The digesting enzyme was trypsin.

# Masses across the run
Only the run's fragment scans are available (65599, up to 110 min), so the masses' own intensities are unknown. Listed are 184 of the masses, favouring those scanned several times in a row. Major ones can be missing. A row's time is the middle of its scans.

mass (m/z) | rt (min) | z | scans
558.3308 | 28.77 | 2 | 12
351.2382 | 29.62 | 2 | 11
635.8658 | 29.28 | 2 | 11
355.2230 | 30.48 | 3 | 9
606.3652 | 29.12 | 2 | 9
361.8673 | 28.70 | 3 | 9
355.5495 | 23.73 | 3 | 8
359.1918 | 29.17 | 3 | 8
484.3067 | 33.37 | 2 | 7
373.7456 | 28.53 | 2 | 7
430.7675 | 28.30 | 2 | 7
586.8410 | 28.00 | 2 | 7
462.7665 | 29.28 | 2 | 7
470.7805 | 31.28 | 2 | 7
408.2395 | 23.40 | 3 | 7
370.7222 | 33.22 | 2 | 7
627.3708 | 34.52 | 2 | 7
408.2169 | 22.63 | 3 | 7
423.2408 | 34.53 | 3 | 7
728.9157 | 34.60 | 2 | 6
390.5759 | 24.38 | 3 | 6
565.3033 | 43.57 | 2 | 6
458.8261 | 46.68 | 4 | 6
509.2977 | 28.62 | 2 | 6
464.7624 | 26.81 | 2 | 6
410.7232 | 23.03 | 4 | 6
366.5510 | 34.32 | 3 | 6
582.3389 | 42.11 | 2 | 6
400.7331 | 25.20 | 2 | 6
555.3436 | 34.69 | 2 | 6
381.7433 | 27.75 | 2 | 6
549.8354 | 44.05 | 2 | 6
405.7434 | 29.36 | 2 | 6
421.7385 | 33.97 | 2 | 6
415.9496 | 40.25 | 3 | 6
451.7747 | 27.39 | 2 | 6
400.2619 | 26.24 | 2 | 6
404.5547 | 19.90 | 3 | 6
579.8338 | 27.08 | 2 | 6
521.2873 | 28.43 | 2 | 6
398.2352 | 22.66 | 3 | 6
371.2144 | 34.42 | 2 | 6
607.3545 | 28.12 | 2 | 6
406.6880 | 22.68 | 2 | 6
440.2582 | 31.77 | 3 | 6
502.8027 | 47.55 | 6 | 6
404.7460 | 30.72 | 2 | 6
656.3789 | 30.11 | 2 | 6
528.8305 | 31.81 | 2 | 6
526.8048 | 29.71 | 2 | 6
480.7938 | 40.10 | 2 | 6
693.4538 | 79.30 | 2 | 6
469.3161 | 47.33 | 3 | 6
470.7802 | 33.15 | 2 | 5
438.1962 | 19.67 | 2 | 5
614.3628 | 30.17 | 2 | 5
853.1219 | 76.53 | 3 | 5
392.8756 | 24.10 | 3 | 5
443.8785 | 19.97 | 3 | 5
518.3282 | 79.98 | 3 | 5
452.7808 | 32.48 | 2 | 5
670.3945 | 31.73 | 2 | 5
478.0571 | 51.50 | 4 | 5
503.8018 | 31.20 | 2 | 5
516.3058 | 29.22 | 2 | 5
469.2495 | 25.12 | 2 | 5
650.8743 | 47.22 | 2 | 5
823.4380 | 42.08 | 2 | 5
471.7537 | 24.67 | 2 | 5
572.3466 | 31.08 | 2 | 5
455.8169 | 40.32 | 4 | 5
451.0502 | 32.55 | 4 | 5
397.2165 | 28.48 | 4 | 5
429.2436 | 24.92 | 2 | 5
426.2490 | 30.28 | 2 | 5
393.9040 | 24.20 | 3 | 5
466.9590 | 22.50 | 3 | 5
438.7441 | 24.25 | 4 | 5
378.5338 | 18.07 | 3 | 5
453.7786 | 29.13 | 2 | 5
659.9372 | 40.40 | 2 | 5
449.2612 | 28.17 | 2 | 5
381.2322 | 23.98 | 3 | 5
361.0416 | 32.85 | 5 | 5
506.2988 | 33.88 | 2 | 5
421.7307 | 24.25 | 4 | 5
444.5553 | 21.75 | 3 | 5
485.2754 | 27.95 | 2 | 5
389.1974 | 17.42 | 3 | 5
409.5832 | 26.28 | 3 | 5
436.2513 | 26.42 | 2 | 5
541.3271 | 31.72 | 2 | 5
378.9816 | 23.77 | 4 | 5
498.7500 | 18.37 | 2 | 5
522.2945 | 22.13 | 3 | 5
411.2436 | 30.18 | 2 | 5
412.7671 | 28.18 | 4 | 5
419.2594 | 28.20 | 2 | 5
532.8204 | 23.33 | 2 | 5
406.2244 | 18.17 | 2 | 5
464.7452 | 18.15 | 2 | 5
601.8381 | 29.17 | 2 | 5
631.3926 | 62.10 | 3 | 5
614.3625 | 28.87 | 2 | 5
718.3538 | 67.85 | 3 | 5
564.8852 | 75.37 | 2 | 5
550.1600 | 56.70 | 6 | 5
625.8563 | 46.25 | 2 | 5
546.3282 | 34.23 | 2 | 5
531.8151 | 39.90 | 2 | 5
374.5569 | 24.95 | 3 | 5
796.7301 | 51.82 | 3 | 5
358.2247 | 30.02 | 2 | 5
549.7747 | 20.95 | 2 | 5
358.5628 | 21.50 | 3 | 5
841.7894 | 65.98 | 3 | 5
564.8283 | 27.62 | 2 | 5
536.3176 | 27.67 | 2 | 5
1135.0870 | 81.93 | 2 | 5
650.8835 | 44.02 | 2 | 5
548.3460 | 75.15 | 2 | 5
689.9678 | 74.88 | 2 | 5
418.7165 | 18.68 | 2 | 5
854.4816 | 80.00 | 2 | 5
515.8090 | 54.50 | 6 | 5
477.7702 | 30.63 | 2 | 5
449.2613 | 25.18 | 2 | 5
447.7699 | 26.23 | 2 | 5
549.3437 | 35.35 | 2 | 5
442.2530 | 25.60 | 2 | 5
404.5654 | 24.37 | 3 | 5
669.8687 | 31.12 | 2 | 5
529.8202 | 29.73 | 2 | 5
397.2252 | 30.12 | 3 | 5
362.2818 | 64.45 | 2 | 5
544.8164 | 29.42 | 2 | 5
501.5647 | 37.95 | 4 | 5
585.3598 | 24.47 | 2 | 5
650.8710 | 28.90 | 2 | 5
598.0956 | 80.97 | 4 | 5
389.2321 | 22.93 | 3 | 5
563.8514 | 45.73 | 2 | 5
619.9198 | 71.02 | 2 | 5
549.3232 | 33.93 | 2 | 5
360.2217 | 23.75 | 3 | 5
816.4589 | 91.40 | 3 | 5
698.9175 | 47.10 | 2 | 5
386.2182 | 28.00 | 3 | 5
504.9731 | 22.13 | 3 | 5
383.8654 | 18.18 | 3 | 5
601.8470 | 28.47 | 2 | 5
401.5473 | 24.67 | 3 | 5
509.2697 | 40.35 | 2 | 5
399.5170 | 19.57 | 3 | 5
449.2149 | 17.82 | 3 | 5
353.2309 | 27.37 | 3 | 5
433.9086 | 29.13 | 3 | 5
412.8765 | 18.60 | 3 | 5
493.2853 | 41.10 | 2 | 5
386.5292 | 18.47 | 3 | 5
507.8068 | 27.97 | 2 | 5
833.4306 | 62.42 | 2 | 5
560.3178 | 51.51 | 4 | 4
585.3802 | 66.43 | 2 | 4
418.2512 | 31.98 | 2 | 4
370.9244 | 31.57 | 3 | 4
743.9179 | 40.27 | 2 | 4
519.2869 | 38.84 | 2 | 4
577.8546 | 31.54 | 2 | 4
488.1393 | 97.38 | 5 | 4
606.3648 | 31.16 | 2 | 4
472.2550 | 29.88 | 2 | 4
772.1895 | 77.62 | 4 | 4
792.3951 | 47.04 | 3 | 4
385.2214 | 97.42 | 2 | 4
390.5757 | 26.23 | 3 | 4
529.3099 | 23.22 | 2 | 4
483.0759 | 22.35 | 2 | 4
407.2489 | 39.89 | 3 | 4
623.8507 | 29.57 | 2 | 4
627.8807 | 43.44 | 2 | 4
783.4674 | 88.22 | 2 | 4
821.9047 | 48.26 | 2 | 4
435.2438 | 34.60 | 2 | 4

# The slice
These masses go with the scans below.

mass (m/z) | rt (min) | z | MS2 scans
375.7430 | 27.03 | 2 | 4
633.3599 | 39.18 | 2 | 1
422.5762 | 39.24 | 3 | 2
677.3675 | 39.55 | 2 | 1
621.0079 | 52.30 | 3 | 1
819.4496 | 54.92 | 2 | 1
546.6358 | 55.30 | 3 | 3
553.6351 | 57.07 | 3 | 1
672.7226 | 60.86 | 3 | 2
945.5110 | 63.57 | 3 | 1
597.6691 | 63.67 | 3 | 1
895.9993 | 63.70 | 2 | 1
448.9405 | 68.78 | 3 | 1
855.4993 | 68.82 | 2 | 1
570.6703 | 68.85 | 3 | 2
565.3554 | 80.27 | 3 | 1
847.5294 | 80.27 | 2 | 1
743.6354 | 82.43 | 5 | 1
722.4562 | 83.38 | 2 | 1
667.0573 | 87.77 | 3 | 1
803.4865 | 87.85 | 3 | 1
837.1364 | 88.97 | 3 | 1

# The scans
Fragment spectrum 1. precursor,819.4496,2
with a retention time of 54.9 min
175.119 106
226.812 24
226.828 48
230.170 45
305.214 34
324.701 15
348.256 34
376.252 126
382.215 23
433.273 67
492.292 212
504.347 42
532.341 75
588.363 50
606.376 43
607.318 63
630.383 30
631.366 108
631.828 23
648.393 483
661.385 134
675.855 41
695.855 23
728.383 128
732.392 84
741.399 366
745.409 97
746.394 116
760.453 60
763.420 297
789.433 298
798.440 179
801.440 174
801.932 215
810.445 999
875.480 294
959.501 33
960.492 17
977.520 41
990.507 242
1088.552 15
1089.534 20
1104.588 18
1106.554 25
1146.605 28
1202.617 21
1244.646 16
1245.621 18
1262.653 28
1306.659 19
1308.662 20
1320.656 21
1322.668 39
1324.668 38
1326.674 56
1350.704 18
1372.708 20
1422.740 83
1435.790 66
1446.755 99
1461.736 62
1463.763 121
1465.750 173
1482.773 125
Likeliest peptide: (tmtpro)-AGVEVDDRGFIR 0.99
Marked peaks:
175.119 106 "y1"
226.812 24 "none"
226.828 48 "none"
230.170 45 "none"
305.214 34 "tag ion"
324.701 15 "none"
348.256 34 "a1"
376.252 126 "b1"
382.215 23 "y6^2"
433.273 67 "b2"
492.292 212 "y4"
504.347 42 "a3"
532.341 75 "b3"
588.363 50 "none"
606.376 43 "none"
607.318 63 "none"
630.383 30 "none"
631.366 108 "y5-NH3"
631.828 23 "y11^2"
648.393 483 "y5"
661.385 134 "b4"
675.855 41 "b10^2"
695.855 23 "none"
728.383 128 "none"
732.392 84 "b11^2"
741.399 366 "none"
745.409 97 "y6-H2O"
746.394 116 "y6-NH3"
760.453 60 "b5"
763.420 297 "y6"
789.433 298 "none"
798.440 179 "none"
801.440 174 "none"
801.932 215 "none"
810.445 999 "p-H2O^2"
875.480 294 "b6"
959.501 33 "y8-H2O"
960.492 17 "y8-NH3"
977.520 41 "y8"
990.507 242 "b7"
1088.552 15 "y9-H2O"
1089.534 20 "y9-NH3"
1104.588 18 "none"
1106.554 25 "y9"
1146.605 28 "b8"
1202.617 21 "none"
1244.646 16 "y11-H2O"
1245.621 18 "y11-NH3"
1262.653 28 "y11"
1306.659 19 "none"
1308.662 20 "none"
1320.656 21 "none"
1322.668 39 "none"
1324.668 38 "none"
1326.674 56 "none"
1350.704 18 "b10"
1372.708 20 "none"
1422.740 83 "none"
1435.790 66 "none"
1446.755 99 "b11-NH3"
1461.736 62 "none"
1463.763 121 "none"
1465.750 173 "none"
1482.773 125 "none"

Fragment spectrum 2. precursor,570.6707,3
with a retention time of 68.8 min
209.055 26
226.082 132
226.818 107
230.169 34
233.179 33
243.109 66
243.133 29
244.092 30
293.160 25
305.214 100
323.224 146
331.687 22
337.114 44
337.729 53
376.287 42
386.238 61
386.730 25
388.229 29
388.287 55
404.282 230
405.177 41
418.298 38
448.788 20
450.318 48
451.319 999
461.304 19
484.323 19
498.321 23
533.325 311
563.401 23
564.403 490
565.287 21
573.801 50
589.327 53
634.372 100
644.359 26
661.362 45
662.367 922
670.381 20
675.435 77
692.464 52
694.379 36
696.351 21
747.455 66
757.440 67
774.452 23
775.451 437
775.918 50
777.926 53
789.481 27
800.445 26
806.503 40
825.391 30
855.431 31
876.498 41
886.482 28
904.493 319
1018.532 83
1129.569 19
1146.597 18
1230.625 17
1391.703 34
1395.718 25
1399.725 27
Likeliest peptide: (tmtpro)-VEELENQLK(tmtpro) 0.99
Marked peaks:
209.055 26 "none"
226.082 132 "internal EN-H2O"
226.818 107 "none"
230.169 34 "none"
233.179 33 "none"
243.109 66 "internal NQ"
243.133 29 "internal EL"
244.092 30 "internal EN"
293.160 25 "none"
305.214 100 "tag ion"
323.224 146 "none"
331.687 22 "none"
337.114 44 "none"
337.729 53 "none"
376.287 42 "a1"
386.238 61 "none"
386.730 25 "none"
388.229 29 "none"
388.287 55 "none"
404.282 230 "b1"
405.177 41 "none"
418.298 38 "none"
448.788 20 "none"
450.318 48 "none"
451.319 999 "y1"
461.304 19 "none"
484.323 19 "none"
498.321 23 "none"
533.325 311 "b2"
563.401 23 "none"
564.403 490 "y2"
565.287 21 "none"
573.801 50 "none"
589.327 53 "none"
634.372 100 "a3"
644.359 26 "b3-H2O"
661.362 45 "none"
662.367 922 "b3"
670.381 20 "none"
675.435 77 "y3-NH3"
692.464 52 "y3"
694.379 36 "none"
696.351 21 "none"
747.455 66 "a4"
757.440 67 "b4-H2O"
774.452 23 "none"
775.451 437 "b4"
775.918 50 "none"
777.926 53 "none"
789.481 27 "y4-NH3"
800.445 26 "none"
806.503 40 "y4"
825.391 30 "none"
855.431 31 "none"
876.498 41 "a5"
886.482 28 "b5-H2O"
904.493 319 "b5"
1018.532 83 "b6"
1129.569 19 "b7-NH3"
1146.597 18 "b7"
1230.625 17 "none"
1391.703 34 "none"
1395.718 25 "none"
1399.725 27 "none"

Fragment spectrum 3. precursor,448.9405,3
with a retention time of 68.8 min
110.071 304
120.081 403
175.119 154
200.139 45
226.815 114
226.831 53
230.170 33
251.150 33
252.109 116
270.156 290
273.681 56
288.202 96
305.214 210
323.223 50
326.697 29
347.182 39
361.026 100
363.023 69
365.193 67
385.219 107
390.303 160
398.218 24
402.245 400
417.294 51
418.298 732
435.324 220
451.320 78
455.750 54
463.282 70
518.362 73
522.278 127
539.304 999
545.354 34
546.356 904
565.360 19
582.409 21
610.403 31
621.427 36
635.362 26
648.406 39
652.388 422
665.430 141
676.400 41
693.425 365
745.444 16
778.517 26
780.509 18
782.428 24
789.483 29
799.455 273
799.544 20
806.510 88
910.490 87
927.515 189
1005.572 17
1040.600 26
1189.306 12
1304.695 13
Likeliest peptide: (tmtpro)-LQFLHNLR 0.99
Marked peaks:
110.071 304 "imm(H)"
120.081 403 "imm(F)"
175.119 154 "y1"
200.139 45 "none"
226.815 114 "none"
226.831 53 "none"
230.170 33 "none"
251.150 33 "internal LH"
252.109 116 "internal HN"
270.156 290 "y4^2"
273.681 56 "none"
288.202 96 "y2"
305.214 210 "tag ion"
323.223 50 "none"
326.697 29 "y5^2"
347.182 39 "none"
361.026 100 "none"
363.023 69 "none"
365.193 67 "internal LHN"
385.219 107 "y3-NH3"
390.303 160 "a1"
398.218 24 "internal FLH"
402.245 400 "y3"
417.294 51 "none"
418.298 732 "b1"
435.324 220 "none"
451.320 78 "none"
455.750 54 "y7-NH3^2"
463.282 70 "b5-H2O^2"
518.362 73 "a2"
522.278 127 "y4-NH3"
539.304 999 "y4"
545.354 34 "none"
546.356 904 "b2"
565.360 19 "none"
582.409 21 "none"
610.403 31 "none"
621.427 36 "none"
635.362 26 "y5-NH3"
648.406 39 "none"
652.388 422 "y5"
665.430 141 "a3"
676.400 41 "b3-NH3"
693.425 365 "b3"
745.444 16 "none"
778.517 26 "a4"
780.509 18 "none"
782.428 24 "y6-NH3"
789.483 29 "b4-NH3"
799.455 273 "y6"
799.544 20 "none"
806.510 88 "b4"
910.490 87 "y7-NH3"
927.515 189 "y7"
1005.572 17 "none"
1040.600 26 "none"
1189.306 12 "none"
1304.695 13 "none"

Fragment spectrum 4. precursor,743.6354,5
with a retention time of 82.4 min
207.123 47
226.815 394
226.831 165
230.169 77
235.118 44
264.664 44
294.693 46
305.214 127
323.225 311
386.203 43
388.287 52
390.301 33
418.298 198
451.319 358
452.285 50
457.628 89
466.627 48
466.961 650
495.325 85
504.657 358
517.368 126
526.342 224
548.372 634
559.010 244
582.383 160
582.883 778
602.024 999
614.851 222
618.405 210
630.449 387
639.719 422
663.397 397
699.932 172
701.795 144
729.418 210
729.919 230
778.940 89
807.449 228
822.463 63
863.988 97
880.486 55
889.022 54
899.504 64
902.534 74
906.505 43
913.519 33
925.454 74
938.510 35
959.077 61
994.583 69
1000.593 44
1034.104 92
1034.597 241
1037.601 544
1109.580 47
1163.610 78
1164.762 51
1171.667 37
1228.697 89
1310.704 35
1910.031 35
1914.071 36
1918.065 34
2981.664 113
Likeliest peptide: (tmtpro)-VK(tmtpro)NTLPHLYELALGGTAVGTGLNTHPK(tmtpro) 0.99
Marked peaks:
207.123 47 "internal PH-CO"
226.815 394 "none"
226.831 165 "none"
230.169 77 "none"
235.118 44 "internal PH"
264.664 44 "none"
294.693 46 "none"
305.214 127 "tag ion"
323.225 311 "none"
386.203 43 "internal TGLN"
388.287 52 "none"
390.301 33 "none"
418.298 198 "none"
451.319 358 "y1"
452.285 50 "none"
457.628 89 "none"
466.627 48 "none"
466.961 650 "b7^3"
495.325 85 "none"
504.657 358 "b8^3"
517.368 126 "none"
526.342 224 "b4^2"
548.372 634 "y2"
559.010 244 "b9^3"
582.383 160 "none"
582.883 778 "b5^2"
602.024 999 "b10^3"
614.851 222 "y9^2"
618.405 210 "none"
630.449 387 "none"
639.719 422 "b11^3"
663.397 397 "b12^3"
699.932 172 "b7^2"
701.795 144 "none"
729.418 210 "none"
729.919 230 "none"
778.940 89 "y13^2"
807.449 228 "y14^2"
822.463 63 "none"
863.988 97 "y15^2"
880.486 55 "none"
889.022 54 "none"
899.504 64 "y16^2"
902.534 74 "b10^2"
906.505 43 "none"
913.519 33 "none"
925.454 74 "none"
938.510 35 "none"
959.077 61 "b11^2"
994.583 69 "none"
1000.593 44 "none"
1034.104 92 "none"
1034.597 241 "none"
1037.601 544 "none"
1109.580 47 "none"
1163.610 78 "none"
1164.762 51 "b5"
1171.667 37 "y8"
1228.697 89 "y9"
1310.704 35 "none"
1910.031 35 "none"
1914.071 36 "none"
1918.065 34 "none"
2981.664 113 "none"

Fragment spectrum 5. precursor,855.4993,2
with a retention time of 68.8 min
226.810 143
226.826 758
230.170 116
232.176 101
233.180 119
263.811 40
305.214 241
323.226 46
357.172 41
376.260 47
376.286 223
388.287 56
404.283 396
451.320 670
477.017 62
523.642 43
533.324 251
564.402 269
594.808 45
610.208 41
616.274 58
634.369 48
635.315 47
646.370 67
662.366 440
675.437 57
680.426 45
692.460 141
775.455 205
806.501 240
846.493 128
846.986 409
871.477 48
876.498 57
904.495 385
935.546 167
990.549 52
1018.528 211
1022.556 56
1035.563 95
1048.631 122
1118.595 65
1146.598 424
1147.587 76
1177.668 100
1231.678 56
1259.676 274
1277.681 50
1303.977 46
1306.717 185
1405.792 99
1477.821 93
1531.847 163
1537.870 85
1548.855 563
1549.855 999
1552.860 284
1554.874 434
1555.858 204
The same neutral mass as scan 2, at another charge and at about the same time. The peaks in common include scan 2's b4, b5, b6, b7, y1, y2, y3 and y4.
Likeliest peptide: (tmtpro)-VEELENQLK(tmtpro) 0.99
Marked peaks:
226.810 143 "none"
226.826 758 "none"
230.170 116 "none"
232.176 101 "none"
233.180 119 "none"
263.811 40 "none"
305.214 241 "tag ion"
323.226 46 "none"
357.172 41 "none"
376.260 47 "none"
376.286 223 "a1"
388.287 56 "none"
404.283 396 "b1"
451.320 670 "y1"
477.017 62 "none"
523.642 43 "none"
533.324 251 "b2"
564.402 269 "y2"
594.808 45 "none"
610.208 41 "none"
616.274 58 "none"
634.369 48 "a3"
635.315 47 "none"
646.370 67 "none"
662.366 440 "b3"
675.437 57 "y3-NH3"
680.426 45 "none"
692.460 141 "y3"
775.455 205 "b4"
806.501 240 "y4"
846.493 128 "p-H2O^2"
846.986 409 "p-NH3^2"
871.477 48 "none"
876.498 57 "a5"
904.495 385 "b5"
935.546 167 "y5"
990.549 52 "none"
1018.528 211 "b6"
1022.556 56 "none"
1035.563 95 "none"
1048.631 122 "y6"
1118.595 65 "a7"
1146.598 424 "b7"
1147.587 76 "none"
1177.668 100 "y7"
1231.678 56 "a8"
1259.676 274 "b8"
1277.681 50 "none"
1303.977 46 "none"
1306.717 185 "y8"
1405.792 99 "none"
1477.821 93 "none"
1531.847 163 "none"
1537.870 85 "none"
1548.855 563 "none"
1549.855 999 "none"
1552.860 284 "none"
1554.874 434 "none"
1555.858 204 "none"

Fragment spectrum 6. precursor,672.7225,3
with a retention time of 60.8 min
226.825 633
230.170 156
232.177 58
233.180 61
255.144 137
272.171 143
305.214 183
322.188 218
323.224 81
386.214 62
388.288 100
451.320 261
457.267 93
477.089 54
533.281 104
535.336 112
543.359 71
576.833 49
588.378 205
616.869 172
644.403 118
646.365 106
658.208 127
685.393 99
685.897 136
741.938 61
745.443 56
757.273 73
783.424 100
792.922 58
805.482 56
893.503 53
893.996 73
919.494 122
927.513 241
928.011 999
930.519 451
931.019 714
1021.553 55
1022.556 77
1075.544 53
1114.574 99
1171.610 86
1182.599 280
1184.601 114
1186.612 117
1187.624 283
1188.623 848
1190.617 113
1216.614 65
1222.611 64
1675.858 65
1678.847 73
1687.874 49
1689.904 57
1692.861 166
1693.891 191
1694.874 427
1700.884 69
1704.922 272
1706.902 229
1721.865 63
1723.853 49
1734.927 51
Likeliest peptide: (tmtpro)-GK(tmtpro)FQYHLFNPR isolated at M+1 0.85
Marked peaks:
226.825 633 "none"
230.170 156 "none"
232.177 58 "none"
233.180 61 "none"
255.144 137 "y2-NH3"
272.171 143 "y2"
305.214 183 "tag ion"
322.188 218 "none"
323.224 81 "none"
386.214 62 "y3"
388.288 100 "none"
451.320 261 "none"
457.267 93 "none"
477.089 54 "none"
533.281 104 "y4"
535.336 112 "b4^2"
543.359 71 "none"
576.833 49 "none"
588.378 205 "none"
616.869 172 "b5^2"
644.403 118 "none"
646.365 106 "y5"
658.208 127 "none"
685.393 99 "b6^2"
685.897 136 "b6^2 iso1"
741.938 61 "b7^2"
745.443 56 "none"
757.273 73 "none"
783.424 100 "y6"
792.922 58 "none"
805.482 56 "none"
893.503 53 "none"
893.996 73 "none"
919.494 122 "none"
927.513 241 "none"
928.011 999 "none"
930.519 451 "none"
931.019 714 "none"
1021.553 55 "none"
1022.556 77 "none"
1075.544 53 "none"
1114.574 99 "none"
1171.610 86 "none"
1182.599 280 "none"
1184.601 114 "none"
1186.612 117 "none"
1187.624 283 "none"
1188.623 848 "none"
1190.617 113 "none"
1216.614 65 "none"
1222.611 64 "none"
1675.858 65 "none"
1678.847 73 "none"
1687.874 49 "none"
1689.904 57 "none"
1692.861 166 "none"
1693.891 191 "none"
1694.874 427 "none"
1700.884 69 "none"
1704.922 272 "none"
1706.902 229 "none"
1721.865 63 "none"
1723.853 49 "none"
1734.927 51 "none"

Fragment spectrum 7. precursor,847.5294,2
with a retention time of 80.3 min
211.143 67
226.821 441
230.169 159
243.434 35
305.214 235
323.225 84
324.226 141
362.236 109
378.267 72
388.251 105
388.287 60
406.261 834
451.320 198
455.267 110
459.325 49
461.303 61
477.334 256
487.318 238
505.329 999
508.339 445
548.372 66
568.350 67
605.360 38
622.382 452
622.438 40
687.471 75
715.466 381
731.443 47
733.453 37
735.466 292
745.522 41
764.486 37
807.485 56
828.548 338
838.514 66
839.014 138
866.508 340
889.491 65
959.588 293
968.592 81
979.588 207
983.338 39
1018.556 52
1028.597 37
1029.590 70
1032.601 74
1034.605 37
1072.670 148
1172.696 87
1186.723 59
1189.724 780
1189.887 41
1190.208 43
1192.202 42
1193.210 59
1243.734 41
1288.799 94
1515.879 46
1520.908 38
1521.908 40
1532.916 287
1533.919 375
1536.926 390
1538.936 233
Likeliest peptide: (tmtpro)-TVPIIMINGK(tmtpro) 0.99
Marked peaks:
211.143 67 "internal PI"
226.821 441 "none"
230.169 159 "none"
243.434 35 "none"
305.214 235 "tag ion"
323.225 84 "none"
324.226 141 "internal PII"
362.236 109 "none"
378.267 72 "a1"
388.251 105 "none"
388.287 60 "none"
406.261 834 "b1"
451.320 198 "y1"
455.267 110 "internal PIIM"
459.325 49 "none"
461.303 61 "none"
477.334 256 "a2"
487.318 238 "b2-H2O"
505.329 999 "b2"
508.339 445 "y2"
548.372 66 "none"
568.350 67 "internal PIIMI"
605.360 38 "y3-NH3"
622.382 452 "y3"
622.438 40 "none"
687.471 75 "a4"
715.466 381 "b4"
731.443 47 "none"
733.453 37 "none"
735.466 292 "y4"
745.522 41 "none"
764.486 37 "none"
807.485 56 "none"
828.548 338 "b5"
838.514 66 "p-H2O^2"
839.014 138 "p-NH3^2"
866.508 340 "y5"
889.491 65 "none"
959.588 293 "b6"
968.592 81 "none"
979.588 207 "y6"
983.338 39 "none"
1018.556 52 "none"
1028.597 37 "none"
1029.590 70 "none"
1032.601 74 "none"
1034.605 37 "none"
1072.670 148 "b7"
1172.696 87 "y8-NH3"
1186.723 59 "b8"
1189.724 780 "y8"
1189.887 41 "none"
1190.208 43 "none"
1192.202 42 "none"
1193.210 59 "none"
1243.734 41 "b9"
1288.799 94 "y9"
1515.879 46 "none"
1520.908 38 "none"
1521.908 40 "none"
1532.916 287 "none"
1533.919 375 "none"
1536.926 390 "none"
1538.936 233 "none"

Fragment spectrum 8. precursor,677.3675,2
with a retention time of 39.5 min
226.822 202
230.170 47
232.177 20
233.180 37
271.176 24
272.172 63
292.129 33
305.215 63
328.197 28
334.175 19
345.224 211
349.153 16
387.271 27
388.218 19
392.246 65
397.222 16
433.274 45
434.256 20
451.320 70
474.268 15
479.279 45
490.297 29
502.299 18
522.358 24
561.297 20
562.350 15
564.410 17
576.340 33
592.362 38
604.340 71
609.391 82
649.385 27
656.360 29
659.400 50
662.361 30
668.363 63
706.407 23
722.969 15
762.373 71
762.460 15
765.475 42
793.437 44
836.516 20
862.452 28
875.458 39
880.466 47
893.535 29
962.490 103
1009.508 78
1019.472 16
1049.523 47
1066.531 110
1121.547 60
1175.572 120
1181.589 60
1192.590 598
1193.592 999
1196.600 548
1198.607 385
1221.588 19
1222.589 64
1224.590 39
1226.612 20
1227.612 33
Likeliest peptide: (tmtpro)-SSLGGSSEGIR 0.99
Marked peaks:
226.822 202 "none"
230.170 47 "none"
232.177 20 "none"
233.180 37 "none"
271.176 24 "y2-NH3"
272.172 63 "none"
292.129 33 "none"
305.215 63 "tag ion"
328.197 28 "y3-NH3"
334.175 19 "none"
345.224 211 "y3"
349.153 16 "none"
387.271 27 "none"
388.218 19 "none"
392.246 65 "b1"
397.222 16 "none"
433.274 45 "none"
434.256 20 "none"
451.320 70 "none"
474.268 15 "y4"
479.279 45 "b2"
490.297 29 "none"
502.299 18 "none"
522.358 24 "none"
561.297 20 "y5"
562.350 15 "none"
564.410 17 "none"
576.340 33 "none"
592.362 38 "b3"
604.340 71 "none"
609.391 82 "none"
649.385 27 "b4"
656.360 29 "none"
659.400 50 "none"
662.361 30 "none"
668.363 63 "p-H2O^2"
706.407 23 "b5"
722.969 15 "none"
762.373 71 "y8"
762.460 15 "none"
765.475 42 "none"
793.437 44 "b6"
836.516 20 "none"
862.452 28 "b7-H2O"
875.458 39 "y9"
880.466 47 "b7"
893.535 29 "none"
962.490 103 "y10"
1009.508 78 "b8"
1019.472 16 "none"
1049.523 47 "none"
1066.531 110 "b9"
1121.547 60 "none"
1175.572 120 "none"
1181.589 60 "none"
1192.590 598 "none"
1193.592 999 "none"
1196.600 548 "none"
1198.607 385 "none"
1221.588 19 "none"
1222.589 64 "none"
1224.590 39 "none"
1226.612 20 "none"
1227.612 33 "none"

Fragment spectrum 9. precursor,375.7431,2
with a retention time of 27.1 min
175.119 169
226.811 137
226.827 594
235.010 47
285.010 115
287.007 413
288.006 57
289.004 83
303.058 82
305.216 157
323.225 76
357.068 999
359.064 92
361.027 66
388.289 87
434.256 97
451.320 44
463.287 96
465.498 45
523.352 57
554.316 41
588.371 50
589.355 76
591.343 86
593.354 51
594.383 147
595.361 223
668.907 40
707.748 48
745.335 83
Likeliest peptide: no peptide assigned

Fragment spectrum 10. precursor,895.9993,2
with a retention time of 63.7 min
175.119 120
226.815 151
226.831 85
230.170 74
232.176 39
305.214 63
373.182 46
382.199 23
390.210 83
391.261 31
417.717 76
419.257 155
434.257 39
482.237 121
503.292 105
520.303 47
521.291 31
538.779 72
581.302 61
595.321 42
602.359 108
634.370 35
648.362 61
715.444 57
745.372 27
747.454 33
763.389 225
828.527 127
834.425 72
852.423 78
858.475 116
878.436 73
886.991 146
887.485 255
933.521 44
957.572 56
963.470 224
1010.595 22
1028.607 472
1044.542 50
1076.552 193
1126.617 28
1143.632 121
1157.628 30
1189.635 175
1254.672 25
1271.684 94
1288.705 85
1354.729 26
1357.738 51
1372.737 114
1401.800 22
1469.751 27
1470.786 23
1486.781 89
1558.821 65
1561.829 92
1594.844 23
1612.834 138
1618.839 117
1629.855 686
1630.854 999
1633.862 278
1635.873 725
Likeliest peptide: (tmtpro)-NTQDAELIVISQR 0.99
Marked peaks:
175.119 120 "y1"
226.815 151 "none"
226.831 85 "none"
230.170 74 "none"
232.176 39 "none"
305.214 63 "tag ion"
373.182 46 "y3-NH3"
382.199 23 "none"
390.210 83 "y3"
391.261 31 "a1"
417.717 76 "none"
419.257 155 "b1"
434.257 39 "none"
482.237 121 "none"
503.292 105 "y4"
520.303 47 "b2"
521.291 31 "none"
538.779 72 "none"
581.302 61 "none"
595.321 42 "none"
602.359 108 "y5"
634.370 35 "none"
648.362 61 "b3"
715.444 57 "y6"
745.372 27 "b4-H2O"
747.454 33 "none"
763.389 225 "b4"
828.527 127 "y7"
834.425 72 "b5"
852.423 78 "none"
858.475 116 "none"
878.436 73 "none"
886.991 146 "p-H2O^2"
887.485 255 "p-NH3^2"
933.521 44 "none"
957.572 56 "y8"
963.470 224 "b6"
1010.595 22 "y9-H2O"
1028.607 472 "y9"
1044.542 50 "none"
1076.552 193 "b7"
1126.617 28 "y10-NH3"
1143.632 121 "y10"
1157.628 30 "none"
1189.635 175 "b8"
1254.672 25 "y11-NH3"
1271.684 94 "y11"
1288.705 85 "b9"
1354.729 26 "y12-H2O"
1357.738 51 "none"
1372.737 114 "y12"
1401.800 22 "b10"
1469.751 27 "none"
1470.786 23 "none"
1486.781 89 "none"
1558.821 65 "none"
1561.829 92 "none"
1594.844 23 "none"
1612.834 138 "none"
1618.839 117 "none"
1629.855 686 "none"
1630.854 999 "none"
1633.862 278 "none"
1635.873 725 "none"

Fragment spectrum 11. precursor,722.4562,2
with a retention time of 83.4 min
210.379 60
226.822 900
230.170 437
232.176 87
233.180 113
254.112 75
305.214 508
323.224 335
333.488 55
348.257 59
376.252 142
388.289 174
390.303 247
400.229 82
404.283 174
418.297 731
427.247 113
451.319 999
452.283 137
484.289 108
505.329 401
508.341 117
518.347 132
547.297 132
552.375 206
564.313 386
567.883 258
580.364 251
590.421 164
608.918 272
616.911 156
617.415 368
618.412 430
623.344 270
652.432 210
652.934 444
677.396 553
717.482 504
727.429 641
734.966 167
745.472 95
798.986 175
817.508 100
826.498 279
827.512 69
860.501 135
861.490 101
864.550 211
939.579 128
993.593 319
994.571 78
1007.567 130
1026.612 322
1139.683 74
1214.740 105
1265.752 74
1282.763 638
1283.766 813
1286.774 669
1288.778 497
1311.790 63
Likeliest peptide: (tmtpro)-LSLVFEK(tmtpro) 0.99
Marked peaks:
210.379 60 "none"
226.822 900 "none"
230.170 437 "none"
232.176 87 "none"
233.180 113 "none"
254.112 75 "none"
305.214 508 "tag ion"
323.224 335 "none"
333.488 55 "none"
348.257 59 "none"
376.252 142 "none"
388.289 174 "none"
390.303 247 "a1"
400.229 82 "none"
404.283 174 "none"
418.297 731 "b1"
427.247 113 "none"
451.319 999 "y1"
452.283 137 "none"
484.289 108 "none"
505.329 401 "b2"
508.341 117 "none"
518.347 132 "none"
547.297 132 "none"
552.375 206 "none"
564.313 386 "none"
567.883 258 "none"
580.364 251 "y2"
590.421 164 "a3"
608.918 272 "none"
616.911 156 "none"
617.415 368 "none"
618.412 430 "b3"
623.344 270 "none"
652.432 210 "none"
652.934 444 "none"
677.396 553 "none"
717.482 504 "b4"
727.429 641 "y3"
734.966 167 "none"
745.472 95 "none"
798.986 175 "none"
817.508 100 "none"
826.498 279 "y4"
827.512 69 "none"
860.501 135 "none"
861.490 101 "none"
864.550 211 "b5"
939.579 128 "y5"
993.593 319 "b6"
994.571 78 "none"
1007.567 130 "none"
1026.612 322 "y6"
1139.683 74 "none"
1214.740 105 "none"
1265.752 74 "none"
1282.763 638 "none"
1283.766 813 "none"
1286.774 669 "none"
1288.778 497 "none"
1311.790 63 "none"

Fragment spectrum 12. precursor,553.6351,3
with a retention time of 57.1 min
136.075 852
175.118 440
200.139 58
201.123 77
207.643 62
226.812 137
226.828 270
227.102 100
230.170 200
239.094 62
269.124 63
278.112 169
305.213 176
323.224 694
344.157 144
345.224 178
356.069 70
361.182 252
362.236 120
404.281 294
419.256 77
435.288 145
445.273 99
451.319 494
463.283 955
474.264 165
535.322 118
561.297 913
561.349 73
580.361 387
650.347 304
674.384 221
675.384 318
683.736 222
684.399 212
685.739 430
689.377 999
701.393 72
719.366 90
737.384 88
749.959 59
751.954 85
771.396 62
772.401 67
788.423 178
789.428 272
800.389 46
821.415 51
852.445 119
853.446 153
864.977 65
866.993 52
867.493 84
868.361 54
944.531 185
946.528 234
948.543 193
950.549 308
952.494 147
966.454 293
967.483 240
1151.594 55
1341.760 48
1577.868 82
Likeliest peptide: (tmtpro)-VMDSNDLEK(tmtpro) 0.90
Marked peaks:
136.075 852 "none"
175.118 440 "none"
200.139 58 "none"
201.123 77 "none"
207.643 62 "none"
226.812 137 "none"
226.828 270 "none"
227.102 100 "none"
230.170 200 "none"
239.094 62 "none"
269.124 63 "none"
278.112 169 "none"
305.213 176 "tag ion"
323.224 694 "none"
344.157 144 "none"
345.224 178 "none"
356.069 70 "none"
361.182 252 "none"
362.236 120 "none"
404.281 294 "b1"
419.256 77 "none"
435.288 145 "none"
445.273 99 "none"
451.319 494 "y1"
463.283 955 "none"
474.264 165 "none"
535.322 118 "b2"
561.297 913 "none"
561.349 73 "none"
580.361 387 "y2"
650.347 304 "b3"
674.384 221 "none"
675.384 318 "none"
683.736 222 "none"
684.399 212 "none"
685.739 430 "none"
689.377 999 "none"
701.393 72 "none"
719.366 90 "b4-H2O"
737.384 88 "b4"
749.959 59 "none"
751.954 85 "none"
771.396 62 "none"
772.401 67 "none"
788.423 178 "none"
789.428 272 "none"
800.389 46 "none"
821.415 51 "none"
852.445 119 "none"
853.446 153 "none"
864.977 65 "none"
866.993 52 "none"
867.493 84 "none"
868.361 54 "none"
944.531 185 "none"
946.528 234 "none"
948.543 193 "none"
950.549 308 "none"
952.494 147 "none"
966.454 293 "b6"
967.483 240 "none"
1151.594 55 "none"
1341.760 48 "none"
1577.868 82 "none"

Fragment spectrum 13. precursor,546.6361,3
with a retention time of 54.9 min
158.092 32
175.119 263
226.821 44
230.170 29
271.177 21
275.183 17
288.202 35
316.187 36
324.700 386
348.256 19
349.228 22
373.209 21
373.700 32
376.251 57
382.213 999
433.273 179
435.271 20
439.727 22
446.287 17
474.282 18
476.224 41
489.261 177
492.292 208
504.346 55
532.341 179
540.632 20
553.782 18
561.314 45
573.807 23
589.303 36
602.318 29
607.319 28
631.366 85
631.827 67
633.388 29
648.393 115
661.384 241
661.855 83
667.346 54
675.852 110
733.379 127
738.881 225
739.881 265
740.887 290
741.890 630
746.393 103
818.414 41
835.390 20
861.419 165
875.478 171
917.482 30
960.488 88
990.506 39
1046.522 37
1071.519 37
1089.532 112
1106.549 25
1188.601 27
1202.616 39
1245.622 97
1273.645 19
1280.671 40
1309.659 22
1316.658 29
The same neutral mass as scan 1, at another charge and at about the same time. The peaks in common include that scan's b7, b10^2, y1, y4, y5, y6^2, y9 and y11^2.
Likeliest peptide: (tmtpro)-AGVEVDDRGFIR 0.99
Marked peaks:
158.092 32 "y1-NH3"
175.119 263 "y1"
226.821 44 "none"
230.170 29 "none"
271.177 21 "y2-NH3"
275.183 17 "none"
288.202 35 "y2"
316.187 36 "y5-NH3^2"
324.700 386 "y5^2"
348.256 19 "a1"
349.228 22 "none"
373.209 21 "y6-H2O^2"
373.700 32 "y6-NH3^2"
376.251 57 "b1"
382.213 999 "y6^2"
433.273 179 "b2"
435.271 20 "y3"
439.727 22 "y7^2"
446.287 17 "none"
474.282 18 "y4-H2O"
476.224 41 "internal DRGF"
489.261 177 "y8^2"
492.292 208 "y4"
504.346 55 "a3"
532.341 179 "b3"
540.632 20 "p-H2O^3"
553.782 18 "y9^2"
561.314 45 "none"
573.807 23 "b8^2"
589.303 36 "none"
602.318 29 "b9^2"
607.319 28 "none"
631.366 85 "y5-NH3"
631.827 67 "y11^2"
633.388 29 "a4"
648.393 115 "y5"
661.384 241 "b4"
661.855 83 "none"
667.346 54 "none"
675.852 110 "b10^2"
733.379 127 "none"
738.881 225 "none"
739.881 265 "none"
740.887 290 "none"
741.890 630 "none"
746.393 103 "y6-NH3"
818.414 41 "none"
835.390 20 "none"
861.419 165 "y7-NH3"
875.478 171 "b6"
917.482 30 "none"
960.488 88 "y8-NH3"
990.506 39 "b7"
1046.522 37 "none"
1071.519 37 "none"
1089.532 112 "y9-NH3"
1106.549 25 "y9"
1188.601 27 "y10-NH3"
1202.616 39 "none"
1245.622 97 "y11-NH3"
1273.645 19 "none"
1280.671 40 "none"
1309.659 22 "none"
1316.658 29 "none"

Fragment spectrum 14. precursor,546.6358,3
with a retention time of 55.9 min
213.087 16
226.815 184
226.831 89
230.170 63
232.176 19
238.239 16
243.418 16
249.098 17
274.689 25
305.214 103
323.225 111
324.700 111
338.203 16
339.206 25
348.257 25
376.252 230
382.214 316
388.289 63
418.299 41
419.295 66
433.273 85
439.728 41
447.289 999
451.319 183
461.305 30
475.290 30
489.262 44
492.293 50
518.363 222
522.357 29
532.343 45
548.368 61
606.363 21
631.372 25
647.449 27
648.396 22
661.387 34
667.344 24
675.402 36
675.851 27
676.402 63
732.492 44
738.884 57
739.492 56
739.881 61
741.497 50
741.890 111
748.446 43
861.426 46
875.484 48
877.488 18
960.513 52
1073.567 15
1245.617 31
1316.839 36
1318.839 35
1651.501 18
The same precursor as scan 13. Shared peaks include scan 13's b6, b10^2, y4, y5, y5^2, y6^2, y7^2 and y8^2.
Likeliest peptide: (tmtpro)-AGVEVDDRGFIR 0.99
Marked peaks:
213.087 16 "none"
226.815 184 "none"
226.831 89 "none"
230.170 63 "none"
232.176 19 "none"
238.239 16 "none"
243.418 16 "none"
249.098 17 "none"
274.689 25 "none"
305.214 103 "tag ion"
323.225 111 "none"
324.700 111 "y5^2"
338.203 16 "none"
339.206 25 "none"
348.257 25 "a1"
376.252 230 "b1"
382.214 316 "y6^2"
388.289 63 "none"
418.299 41 "none"
419.295 66 "none"
433.273 85 "b2"
439.728 41 "y7^2"
447.289 999 "none"
451.319 183 "none"
461.305 30 "none"
475.290 30 "none"
489.262 44 "y8^2"
492.293 50 "y4"
518.363 222 "none"
522.357 29 "none"
532.343 45 "b3"
548.368 61 "none"
606.363 21 "none"
631.372 25 "y5-NH3"
647.449 27 "none"
648.396 22 "y5"
661.387 34 "b4"
667.344 24 "b10-NH3^2"
675.402 36 "none"
675.851 27 "b10^2"
676.402 63 "none"
732.492 44 "none"
738.884 57 "none"
739.492 56 "none"
739.881 61 "none"
741.497 50 "none"
741.890 111 "none"
748.446 43 "none"
861.426 46 "y7-NH3"
875.484 48 "b6"
877.488 18 "none"
960.513 52 "none"
1073.567 15 "none"
1245.617 31 "y11-NH3"
1316.839 36 "none"
1318.839 35 "none"
1651.501 18 "none"

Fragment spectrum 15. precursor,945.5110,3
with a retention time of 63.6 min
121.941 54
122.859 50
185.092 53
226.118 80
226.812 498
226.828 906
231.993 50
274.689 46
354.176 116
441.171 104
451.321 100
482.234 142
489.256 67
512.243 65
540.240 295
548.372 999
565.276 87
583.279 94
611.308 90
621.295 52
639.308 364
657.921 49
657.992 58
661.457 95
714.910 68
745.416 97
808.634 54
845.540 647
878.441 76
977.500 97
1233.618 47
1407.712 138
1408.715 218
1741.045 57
Likeliest peptide: TDSHVVPAAVSTELPQQQTPSLPK(tmtpro) 0.90
Marked peaks:
121.941 54 "none"
122.859 50 "none"
185.092 53 "internal PS"
226.118 80 "internal PQ"
226.812 498 "none"
226.828 906 "none"
231.993 50 "none"
274.689 46 "y2^2"
354.176 116 "internal PQQ"
441.171 104 "b4"
451.321 100 "y1"
482.234 142 "internal PQQQ"
489.256 67 "b10^2"
512.243 65 "a5"
540.240 295 "b5"
548.372 999 "y2"
565.276 87 "none"
583.279 94 "internal PQQQT"
611.308 90 "none"
621.295 52 "b6-H2O"
639.308 364 "b6"
657.921 49 "none"
657.992 58 "none"
661.457 95 "y3"
714.910 68 "none"
745.416 97 "none"
808.634 54 "none"
845.540 647 "y5"
878.441 76 "b9"
977.500 97 "b10"
1233.618 47 "none"
1407.712 138 "b14"
1408.715 218 "b14 iso1"
1741.045 57 "none"

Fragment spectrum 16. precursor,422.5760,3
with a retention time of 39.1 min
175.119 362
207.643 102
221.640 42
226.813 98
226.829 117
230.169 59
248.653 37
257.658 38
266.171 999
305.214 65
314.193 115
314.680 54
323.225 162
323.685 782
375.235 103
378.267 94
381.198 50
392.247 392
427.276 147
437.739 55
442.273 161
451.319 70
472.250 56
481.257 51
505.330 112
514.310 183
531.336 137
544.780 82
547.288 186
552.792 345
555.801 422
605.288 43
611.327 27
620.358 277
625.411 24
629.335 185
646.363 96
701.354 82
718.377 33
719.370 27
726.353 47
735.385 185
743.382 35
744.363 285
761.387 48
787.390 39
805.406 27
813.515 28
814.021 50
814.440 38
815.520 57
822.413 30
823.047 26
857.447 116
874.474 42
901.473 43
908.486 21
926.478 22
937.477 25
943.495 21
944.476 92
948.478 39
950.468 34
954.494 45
Likeliest peptide: (tmtpro)-SIDDSLRR 0.99
Marked peaks:
175.119 362 "y1"
207.643 102 "none"
221.640 42 "none"
226.813 98 "none"
226.829 117 "none"
230.169 59 "none"
248.653 37 "none"
257.658 38 "y4-NH3^2"
266.171 999 "y4^2"
305.214 65 "tag ion"
314.193 115 "y2-NH3"
314.680 54 "y5-H2O^2"
323.225 162 "none"
323.685 782 "y5^2"
375.235 103 "none"
378.267 94 "none"
381.198 50 "y6^2"
392.247 392 "b1"
427.276 147 "y3-NH3"
437.739 55 "y7^2"
442.273 161 "none"
451.319 70 "none"
472.250 56 "internal DSLR"
481.257 51 "none"
505.330 112 "b2"
514.310 183 "y4-NH3"
531.336 137 "y4"
544.780 82 "none"
547.288 186 "none"
552.792 345 "none"
555.801 422 "none"
605.288 43 "none"
611.327 27 "none"
620.358 277 "b3"
625.411 24 "none"
629.335 185 "y5-NH3"
646.363 96 "y5"
701.354 82 "none"
718.377 33 "none"
719.370 27 "none"
726.353 47 "none"
735.385 185 "b4"
743.382 35 "y6-H2O"
744.363 285 "y6-NH3"
761.387 48 "y6"
787.390 39 "none"
805.406 27 "none"
813.515 28 "none"
814.021 50 "none"
814.440 38 "none"
815.520 57 "none"
822.413 30 "b5"
823.047 26 "none"
857.447 116 "y7-NH3"
874.474 42 "y7"
901.473 43 "none"
908.486 21 "none"
926.478 22 "none"
937.477 25 "none"
943.495 21 "none"
944.476 92 "none"
948.478 39 "none"
950.468 34 "none"
954.494 45 "none"

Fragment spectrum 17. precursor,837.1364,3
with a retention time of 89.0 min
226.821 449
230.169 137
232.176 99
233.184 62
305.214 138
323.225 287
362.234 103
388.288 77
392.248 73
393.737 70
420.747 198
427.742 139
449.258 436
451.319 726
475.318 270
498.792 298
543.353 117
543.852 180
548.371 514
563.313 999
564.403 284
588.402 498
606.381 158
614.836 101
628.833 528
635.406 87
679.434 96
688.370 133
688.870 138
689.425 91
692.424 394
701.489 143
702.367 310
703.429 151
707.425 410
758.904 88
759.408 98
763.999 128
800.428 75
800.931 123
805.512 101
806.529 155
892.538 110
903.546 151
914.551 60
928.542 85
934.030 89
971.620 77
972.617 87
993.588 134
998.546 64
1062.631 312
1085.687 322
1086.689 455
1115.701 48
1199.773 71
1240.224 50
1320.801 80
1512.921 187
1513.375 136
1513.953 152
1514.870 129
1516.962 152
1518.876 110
Likeliest peptide: (tmtpro)-VALDHGVEMFITSLGSPK(tmtpro) 0.99
Marked peaks:
226.821 449 "none"
230.169 137 "none"
232.176 99 "none"
233.184 62 "none"
305.214 138 "tag ion"
323.225 287 "none"
362.234 103 "none"
388.288 77 "none"
392.248 73 "none"
393.737 70 "none"
420.747 198 "b5^2"
427.742 139 "none"
449.258 436 "b6^2"
451.319 726 "y1"
475.318 270 "b2"
498.792 298 "b7^2"
543.353 117 "none"
543.852 180 "none"
548.371 514 "y2"
563.313 999 "b8^2"
564.403 284 "none"
588.402 498 "b3"
606.381 158 "none"
614.836 101 "none"
628.833 528 "b9^2"
635.406 87 "y3"
679.434 96 "none"
688.370 133 "none"
688.870 138 "none"
689.425 91 "none"
692.424 394 "y4"
701.489 143 "none"
702.367 310 "b10^2"
703.429 151 "b4"
707.425 410 "none"
758.904 88 "b11^2"
759.408 98 "b11^2 iso1"
763.999 128 "none"
800.428 75 "b12-H2O^2"
800.931 123 "b12-H2O^2 iso1"
805.512 101 "y5"
806.529 155 "none"
892.538 110 "y6"
903.546 151 "none"
914.551 60 "none"
928.542 85 "none"
934.030 89 "none"
971.620 77 "none"
972.617 87 "none"
993.588 134 "y7"
998.546 64 "none"
1062.631 312 "none"
1085.687 322 "none"
1086.689 455 "none"
1115.701 48 "none"
1199.773 71 "none"
1240.224 50 "none"
1320.801 80 "none"
1512.921 187 "none"
1513.375 136 "none"
1513.953 152 "none"
1514.870 129 "none"
1516.962 152 "none"
1518.876 110 "none"

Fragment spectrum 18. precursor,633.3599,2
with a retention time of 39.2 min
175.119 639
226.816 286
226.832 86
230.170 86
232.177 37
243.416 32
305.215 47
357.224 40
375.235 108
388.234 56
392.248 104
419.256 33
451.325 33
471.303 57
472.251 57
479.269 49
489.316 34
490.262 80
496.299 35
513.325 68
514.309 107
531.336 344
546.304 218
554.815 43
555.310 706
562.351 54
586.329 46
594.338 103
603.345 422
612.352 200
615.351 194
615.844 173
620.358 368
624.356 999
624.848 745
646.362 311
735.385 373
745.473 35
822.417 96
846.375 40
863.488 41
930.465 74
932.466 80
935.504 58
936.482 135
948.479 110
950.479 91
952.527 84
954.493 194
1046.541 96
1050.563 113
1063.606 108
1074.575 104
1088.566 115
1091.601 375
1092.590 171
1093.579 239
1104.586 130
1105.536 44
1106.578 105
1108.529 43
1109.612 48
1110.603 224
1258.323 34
The same neutral mass as scan 16, in a different charge state and at about the same time. Shared peaks include that scan's b1, b3, b4, b5, y1, y4 and y5.
Likeliest peptide: (tmtpro)-SIDDSLRR 0.95
Marked peaks:
175.119 639 "y1"
226.816 286 "none"
226.832 86 "none"
230.170 86 "none"
232.177 37 "none"
243.416 32 "none"
305.215 47 "tag ion"
357.224 40 "internal SLR"
375.235 108 "none"
388.234 56 "none"
392.248 104 "b1"
419.256 33 "none"
451.325 33 "none"
471.303 57 "none"
472.251 57 "internal DSLR"
479.269 49 "none"
489.316 34 "none"
490.262 80 "none"
496.299 35 "none"
513.325 68 "y4-H2O"
514.309 107 "y4-NH3"
531.336 344 "y4"
546.304 218 "b7^2"
554.815 43 "none"
555.310 706 "none"
562.351 54 "none"
586.329 46 "none"
594.338 103 "none"
603.345 422 "none"
612.352 200 "none"
615.351 194 "none"
615.844 173 "none"
620.358 368 "b3"
624.356 999 "p-H2O^2"
624.848 745 "p-NH3^2"
646.362 311 "y5"
735.385 373 "b4"
745.473 35 "none"
822.417 96 "b5"
846.375 40 "none"
863.488 41 "none"
930.465 74 "none"
932.466 80 "none"
935.504 58 "b6"
936.482 135 "none"
948.479 110 "none"
950.479 91 "none"
952.527 84 "none"
954.493 194 "none"
1046.541 96 "none"
1050.563 113 "none"
1063.606 108 "a7"
1074.575 104 "b7-NH3"
1088.566 115 "none"
1091.601 375 "b7"
1092.590 171 "none"
1093.579 239 "none"
1104.586 130 "none"
1105.536 44 "none"
1106.578 105 "none"
1108.529 43 "none"
1109.612 48 "none"
1110.603 224 "none"
1258.323 34 "none"

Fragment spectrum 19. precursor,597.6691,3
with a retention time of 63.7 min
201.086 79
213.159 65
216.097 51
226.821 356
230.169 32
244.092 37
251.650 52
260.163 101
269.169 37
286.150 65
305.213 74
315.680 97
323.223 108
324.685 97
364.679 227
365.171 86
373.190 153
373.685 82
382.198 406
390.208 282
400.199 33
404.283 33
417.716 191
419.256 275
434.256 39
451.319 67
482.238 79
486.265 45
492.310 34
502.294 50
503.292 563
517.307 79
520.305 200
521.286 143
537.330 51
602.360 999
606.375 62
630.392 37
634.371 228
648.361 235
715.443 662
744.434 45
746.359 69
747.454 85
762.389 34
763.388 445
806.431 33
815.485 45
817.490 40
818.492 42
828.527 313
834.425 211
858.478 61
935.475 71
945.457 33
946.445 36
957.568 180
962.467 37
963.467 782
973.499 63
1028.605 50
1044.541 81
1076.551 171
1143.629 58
The same neutral mass as scan 10, at another charge and at about the same time. The peaks in common include scan 10's y3, y4, y5, y6, y7, y8, y9 and y10.
Likeliest peptide: (tmtpro)-NTQDAELIVISQR 0.99
Marked peaks:
201.086 79 "internal AE"
213.159 65 "internal IV"
216.097 51 "internal SQ"
226.821 356 "none"
230.169 32 "none"
244.092 37 "internal QD"
251.650 52 "none"
260.163 101 "none"
269.169 37 "none"
286.150 65 "y2-NH3"
305.213 74 "tag ion"
315.680 97 "none"
323.223 108 "none"
324.685 97 "none"
364.679 227 "none"
365.171 86 "none"
373.190 153 "none"
373.685 82 "none"
382.198 406 "none"
390.208 282 "y3"
400.199 33 "none"
404.283 33 "none"
417.716 191 "none"
419.256 275 "b1"
434.256 39 "none"
451.319 67 "none"
482.238 79 "none"
486.265 45 "y4-NH3"
492.310 34 "a2"
502.294 50 "b2-H2O"
503.292 563 "y4"
517.307 79 "none"
520.305 200 "b2"
521.286 143 "none"
537.330 51 "none"
602.360 999 "y5"
606.375 62 "none"
630.392 37 "none"
634.371 228 "none"
648.361 235 "b3"
715.443 662 "y6"
744.434 45 "none"
746.359 69 "b4-NH3"
747.454 85 "none"
762.389 34 "none"
763.388 445 "b4"
806.431 33 "a5"
815.485 45 "none"
817.490 40 "none"
818.492 42 "none"
828.527 313 "y7"
834.425 211 "b5"
858.478 61 "none"
935.475 71 "a6"
945.457 33 "b6-H2O"
946.445 36 "b6-NH3"
957.568 180 "y8"
962.467 37 "none"
963.467 782 "b6"
973.499 63 "none"
1028.605 50 "y9"
1044.541 81 "none"
1076.551 171 "b7"
1143.629 58 "y10"

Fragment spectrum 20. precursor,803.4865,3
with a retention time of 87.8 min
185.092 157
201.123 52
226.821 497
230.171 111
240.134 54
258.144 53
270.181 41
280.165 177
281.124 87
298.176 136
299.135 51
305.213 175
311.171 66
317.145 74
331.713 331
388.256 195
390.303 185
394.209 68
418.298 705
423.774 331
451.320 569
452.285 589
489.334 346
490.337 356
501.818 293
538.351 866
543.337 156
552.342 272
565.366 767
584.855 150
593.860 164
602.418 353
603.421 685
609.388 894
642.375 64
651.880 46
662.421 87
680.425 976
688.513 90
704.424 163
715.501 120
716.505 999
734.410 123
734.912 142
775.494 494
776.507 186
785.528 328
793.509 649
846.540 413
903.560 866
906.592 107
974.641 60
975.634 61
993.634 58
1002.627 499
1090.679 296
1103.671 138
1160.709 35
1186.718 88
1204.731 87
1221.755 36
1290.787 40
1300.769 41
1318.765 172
Likeliest peptide: (tmtpro)-IFPIAGVTTNPSIIAASK(tmtpro) 0.99
Marked peaks:
185.092 157 "internal PS"
201.123 52 "internal VT"
226.821 497 "none"
230.171 111 "none"
240.134 54 "internal GVT-H2O"
258.144 53 "internal GVT"
270.181 41 "none"
280.165 177 "internal PSI-H2O"
281.124 87 "internal NPS-H2O"
298.176 136 "internal PSI"
299.135 51 "internal NPS"
305.213 175 "tag ion"
311.171 66 "none"
317.145 74 "internal TTN"
331.713 331 "y4-H2O^2"
388.256 195 "y5-H2O^2"
390.303 185 "a1"
394.209 68 "none"
418.298 705 "b1"
423.774 331 "none"
451.320 569 "y1"
452.285 589 "none"
489.334 346 "none"
490.337 356 "none"
501.818 293 "none"
538.351 866 "y2"
543.337 156 "none"
552.342 272 "none"
565.366 767 "b2"
584.855 150 "none"
593.860 164 "y9-H2O^2"
602.418 353 "none"
603.421 685 "none"
609.388 894 "y3"
642.375 64 "none"
651.880 46 "none"
662.421 87 "b3"
680.425 976 "y4"
688.513 90 "none"
704.424 163 "none"
715.501 120 "none"
716.505 999 "none"
734.410 123 "none"
734.912 142 "none"
775.494 494 "none"
776.507 186 "none"
785.528 328 "none"
793.509 649 "y5"
846.540 413 "b5"
903.560 866 "b6"
906.592 107 "y6"
974.641 60 "a7"
975.634 61 "none"
993.634 58 "none"
1002.627 499 "b7"
1090.679 296 "y8"
1103.671 138 "b8"
1160.709 35 "none"
1186.718 88 "b9-H2O"
1204.731 87 "b9"
1221.755 36 "none"
1290.787 40 "none"
1300.769 41 "none"
1318.765 172 "b10"

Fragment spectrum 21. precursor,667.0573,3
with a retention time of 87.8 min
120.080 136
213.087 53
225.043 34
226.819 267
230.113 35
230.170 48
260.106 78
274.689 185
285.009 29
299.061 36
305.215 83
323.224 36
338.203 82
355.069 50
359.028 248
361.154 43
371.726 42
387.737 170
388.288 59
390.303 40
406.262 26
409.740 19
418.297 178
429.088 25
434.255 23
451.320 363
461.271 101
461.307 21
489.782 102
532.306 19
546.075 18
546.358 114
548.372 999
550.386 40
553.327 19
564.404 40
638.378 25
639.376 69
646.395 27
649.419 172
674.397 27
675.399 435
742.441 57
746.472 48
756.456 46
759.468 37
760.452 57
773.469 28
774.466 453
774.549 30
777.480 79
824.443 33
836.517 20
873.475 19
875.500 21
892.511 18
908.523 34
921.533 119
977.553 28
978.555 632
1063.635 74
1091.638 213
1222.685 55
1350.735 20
Likeliest peptide: (tmtpro)-IQEVFGLMQTPK(tmtpro) 0.99
Marked peaks:
120.080 136 "imm(F)"
213.087 53 "none"
225.043 34 "none"
226.819 267 "none"
230.113 35 "internal QT"
230.170 48 "none"
260.106 78 "internal MQ"
274.689 185 "y2^2"
285.009 29 "none"
299.061 36 "none"
305.215 83 "tag ion"
323.224 36 "none"
338.203 82 "none"
355.069 50 "none"
359.028 248 "none"
361.154 43 "internal MQT"
371.726 42 "none"
387.737 170 "none"
388.288 59 "none"
390.303 40 "a1"
406.262 26 "none"
409.740 19 "none"
418.297 178 "b1"
429.088 25 "none"
434.255 23 "none"
451.320 363 "y1"
461.271 101 "none"
461.307 21 "none"
489.782 102 "none"
532.306 19 "none"
546.075 18 "none"
546.358 114 "b2"
548.372 999 "y2"
550.386 40 "none"
553.327 19 "none"
564.404 40 "none"
638.378 25 "none"
639.376 69 "none"
646.395 27 "none"
649.419 172 "y3"
674.397 27 "none"
675.399 435 "b3"
742.441 57 "none"
746.472 48 "a4"
756.456 46 "b4-H2O"
759.468 37 "y4-H2O"
760.452 57 "y4-NH3"
773.469 28 "none"
774.466 453 "b4"
774.549 30 "none"
777.480 79 "y4"
824.443 33 "none"
836.517 20 "none"
873.475 19 "none"
875.500 21 "none"
892.511 18 "none"
908.523 34 "y5"
921.533 119 "b5"
977.553 28 "none"
978.555 632 "b6"
1063.635 74 "none"
1091.638 213 "b7"
1222.685 55 "b8"
1350.735 20 "b9"

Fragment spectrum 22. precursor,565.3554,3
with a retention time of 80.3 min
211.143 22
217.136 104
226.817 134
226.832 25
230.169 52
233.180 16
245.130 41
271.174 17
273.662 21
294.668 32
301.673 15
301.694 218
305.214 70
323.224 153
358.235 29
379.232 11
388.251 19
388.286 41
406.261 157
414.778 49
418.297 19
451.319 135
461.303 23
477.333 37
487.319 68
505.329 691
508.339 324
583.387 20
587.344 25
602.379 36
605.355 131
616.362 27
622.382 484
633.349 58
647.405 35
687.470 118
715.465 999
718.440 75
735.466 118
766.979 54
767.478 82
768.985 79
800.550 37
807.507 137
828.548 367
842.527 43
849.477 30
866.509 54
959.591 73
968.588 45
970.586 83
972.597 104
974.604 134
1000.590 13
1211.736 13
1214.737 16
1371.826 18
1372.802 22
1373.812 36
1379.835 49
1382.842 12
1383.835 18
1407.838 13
Same neutral mass as scan 7, in a different charge state and at about the same time. The peaks in common include scan 7's b4, b5, b6, y1, y2, y3, y4 and y5.
Likeliest peptide: (tmtpro)-TVPIIMINGK(tmtpro) 0.99
Marked peaks:
211.143 22 "internal PI"
217.136 104 "internal IM-CO"
226.817 134 "none"
226.832 25 "none"
230.169 52 "none"
233.180 16 "none"
245.130 41 "internal IM"
271.174 17 "none"
273.662 21 "none"
294.668 32 "none"
301.673 15 "none"
301.694 218 "none"
305.214 70 "tag ion"
323.224 153 "none"
358.235 29 "none"
379.232 11 "none"
388.251 19 "none"
388.286 41 "none"
406.261 157 "b1"
414.778 49 "none"
418.297 19 "none"
451.319 135 "y1"
461.303 23 "none"
477.333 37 "a2"
487.319 68 "b2-H2O"
505.329 691 "b2"
508.339 324 "y2"
583.387 20 "none"
587.344 25 "none"
602.379 36 "b3"
605.355 131 "y3-NH3"
616.362 27 "none"
622.382 484 "y3"
633.349 58 "none"
647.405 35 "none"
687.470 118 "a4"
715.465 999 "b4"
718.440 75 "y4-NH3"
735.466 118 "y4"
766.979 54 "none"
767.478 82 "none"
768.985 79 "none"
800.550 37 "a5"
807.507 137 "none"
828.548 367 "b5"
842.527 43 "none"
849.477 30 "y5-NH3"
866.509 54 "y5"
959.591 73 "b6"
968.588 45 "none"
970.586 83 "none"
972.597 104 "none"
974.604 134 "none"
1000.590 13 "none"
1211.736 13 "none"
1214.737 16 "none"
1371.826 18 "none"
1372.802 22 "none"
1373.812 36 "none"
1379.835 49 "none"
1382.842 12 "none"
1383.835 18 "none"
1407.838 13 "none"

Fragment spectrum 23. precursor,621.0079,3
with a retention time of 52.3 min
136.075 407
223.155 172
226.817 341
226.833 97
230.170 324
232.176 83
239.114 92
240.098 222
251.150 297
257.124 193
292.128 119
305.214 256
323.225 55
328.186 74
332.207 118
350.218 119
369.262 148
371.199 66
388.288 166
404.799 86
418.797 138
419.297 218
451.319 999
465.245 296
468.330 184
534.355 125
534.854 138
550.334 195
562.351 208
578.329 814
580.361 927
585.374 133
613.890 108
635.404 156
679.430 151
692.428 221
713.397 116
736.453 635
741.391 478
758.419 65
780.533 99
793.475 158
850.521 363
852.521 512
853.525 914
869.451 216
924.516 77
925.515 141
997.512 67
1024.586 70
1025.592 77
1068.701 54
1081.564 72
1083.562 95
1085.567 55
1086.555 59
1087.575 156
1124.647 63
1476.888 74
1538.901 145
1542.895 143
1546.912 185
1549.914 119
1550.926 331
Likeliest peptide: HLVDLYQQQGVEK(tmtpro) 0.99
Marked peaks:
136.075 407 "imm(Y)"
223.155 172 "a2"
226.817 341 "none"
226.833 97 "none"
230.170 324 "none"
232.176 83 "none"
239.114 92 "none"
240.098 222 "none"
251.150 297 "b2"
257.124 193 "internal QQ"
292.128 119 "internal YQ"
305.214 256 "tag ion"
323.225 55 "none"
328.186 74 "internal LVD"
332.207 118 "b3-H2O"
350.218 119 "b3"
369.262 148 "none"
371.199 66 "b6^2"
388.288 166 "none"
404.799 86 "none"
418.797 138 "none"
419.297 218 "none"
451.319 999 "y1"
465.245 296 "b4"
468.330 184 "none"
534.355 125 "none"
534.854 138 "none"
550.334 195 "a5"
562.351 208 "y2-H2O"
578.329 814 "b5"
580.361 927 "y2"
585.374 133 "none"
613.890 108 "none"
635.404 156 "none"
679.430 151 "y3"
692.428 221 "none"
713.397 116 "a6"
736.453 635 "y4"
741.391 478 "b6"
758.419 65 "none"
780.533 99 "none"
793.475 158 "none"
850.521 363 "none"
852.521 512 "none"
853.525 914 "none"
869.451 216 "b7"
924.516 77 "none"
925.515 141 "none"
997.512 67 "b8"
1024.586 70 "none"
1025.592 77 "none"
1068.701 54 "none"
1081.564 72 "none"
1083.562 95 "none"
1085.567 55 "none"
1086.555 59 "none"
1087.575 156 "none"
1124.647 63 "none"
1476.888 74 "none"
1538.901 145 "none"
1542.895 143 "none"
1546.912 185 "none"
1549.914 119 "none"
1550.926 331 "none"

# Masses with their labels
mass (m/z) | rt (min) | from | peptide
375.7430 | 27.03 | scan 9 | not assigned
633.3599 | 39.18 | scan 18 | (tmtpro)-SIDDSLRR
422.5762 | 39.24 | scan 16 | (tmtpro)-SIDDSLRR
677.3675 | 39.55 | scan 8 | (tmtpro)-SSLGGSSEGIR
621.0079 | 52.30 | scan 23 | HLVDLYQQQGVEK(tmtpro)
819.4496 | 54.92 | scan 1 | (tmtpro)-AGVEVDDRGFIR
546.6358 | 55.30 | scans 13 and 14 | (tmtpro)-AGVEVDDRGFIR
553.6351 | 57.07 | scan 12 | (tmtpro)-VMDSNDLEK(tmtpro)
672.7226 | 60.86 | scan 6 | (tmtpro)-GK(tmtpro)FQYHLFNPR isolated at M+1
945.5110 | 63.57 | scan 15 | TDSHVVPAAVSTELPQQQTPSLPK(tmtpro)
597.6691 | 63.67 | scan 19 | (tmtpro)-NTQDAELIVISQR
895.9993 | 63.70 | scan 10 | (tmtpro)-NTQDAELIVISQR
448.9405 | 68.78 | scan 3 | (tmtpro)-LQFLHNLR
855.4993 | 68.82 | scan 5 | (tmtpro)-VEELENQLK(tmtpro)
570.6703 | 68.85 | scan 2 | (tmtpro)-VEELENQLK(tmtpro)
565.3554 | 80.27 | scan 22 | (tmtpro)-TVPIIMINGK(tmtpro)
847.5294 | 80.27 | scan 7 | (tmtpro)-TVPIIMINGK(tmtpro)
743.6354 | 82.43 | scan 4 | (tmtpro)-VK(tmtpro)NTLPHLYELALGGTAVGTGLNTHPK(tmtpro)
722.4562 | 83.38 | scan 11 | (tmtpro)-LSLVFEK(tmtpro)
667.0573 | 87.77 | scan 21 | (tmtpro)-IQEVFGLMQTPK(tmtpro)
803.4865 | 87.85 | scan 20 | (tmtpro)-IFPIAGVTTNPSIIAASK(tmtpro)
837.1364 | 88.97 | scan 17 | (tmtpro)-VALDHGVEMFITSLGSPK(tmtpro)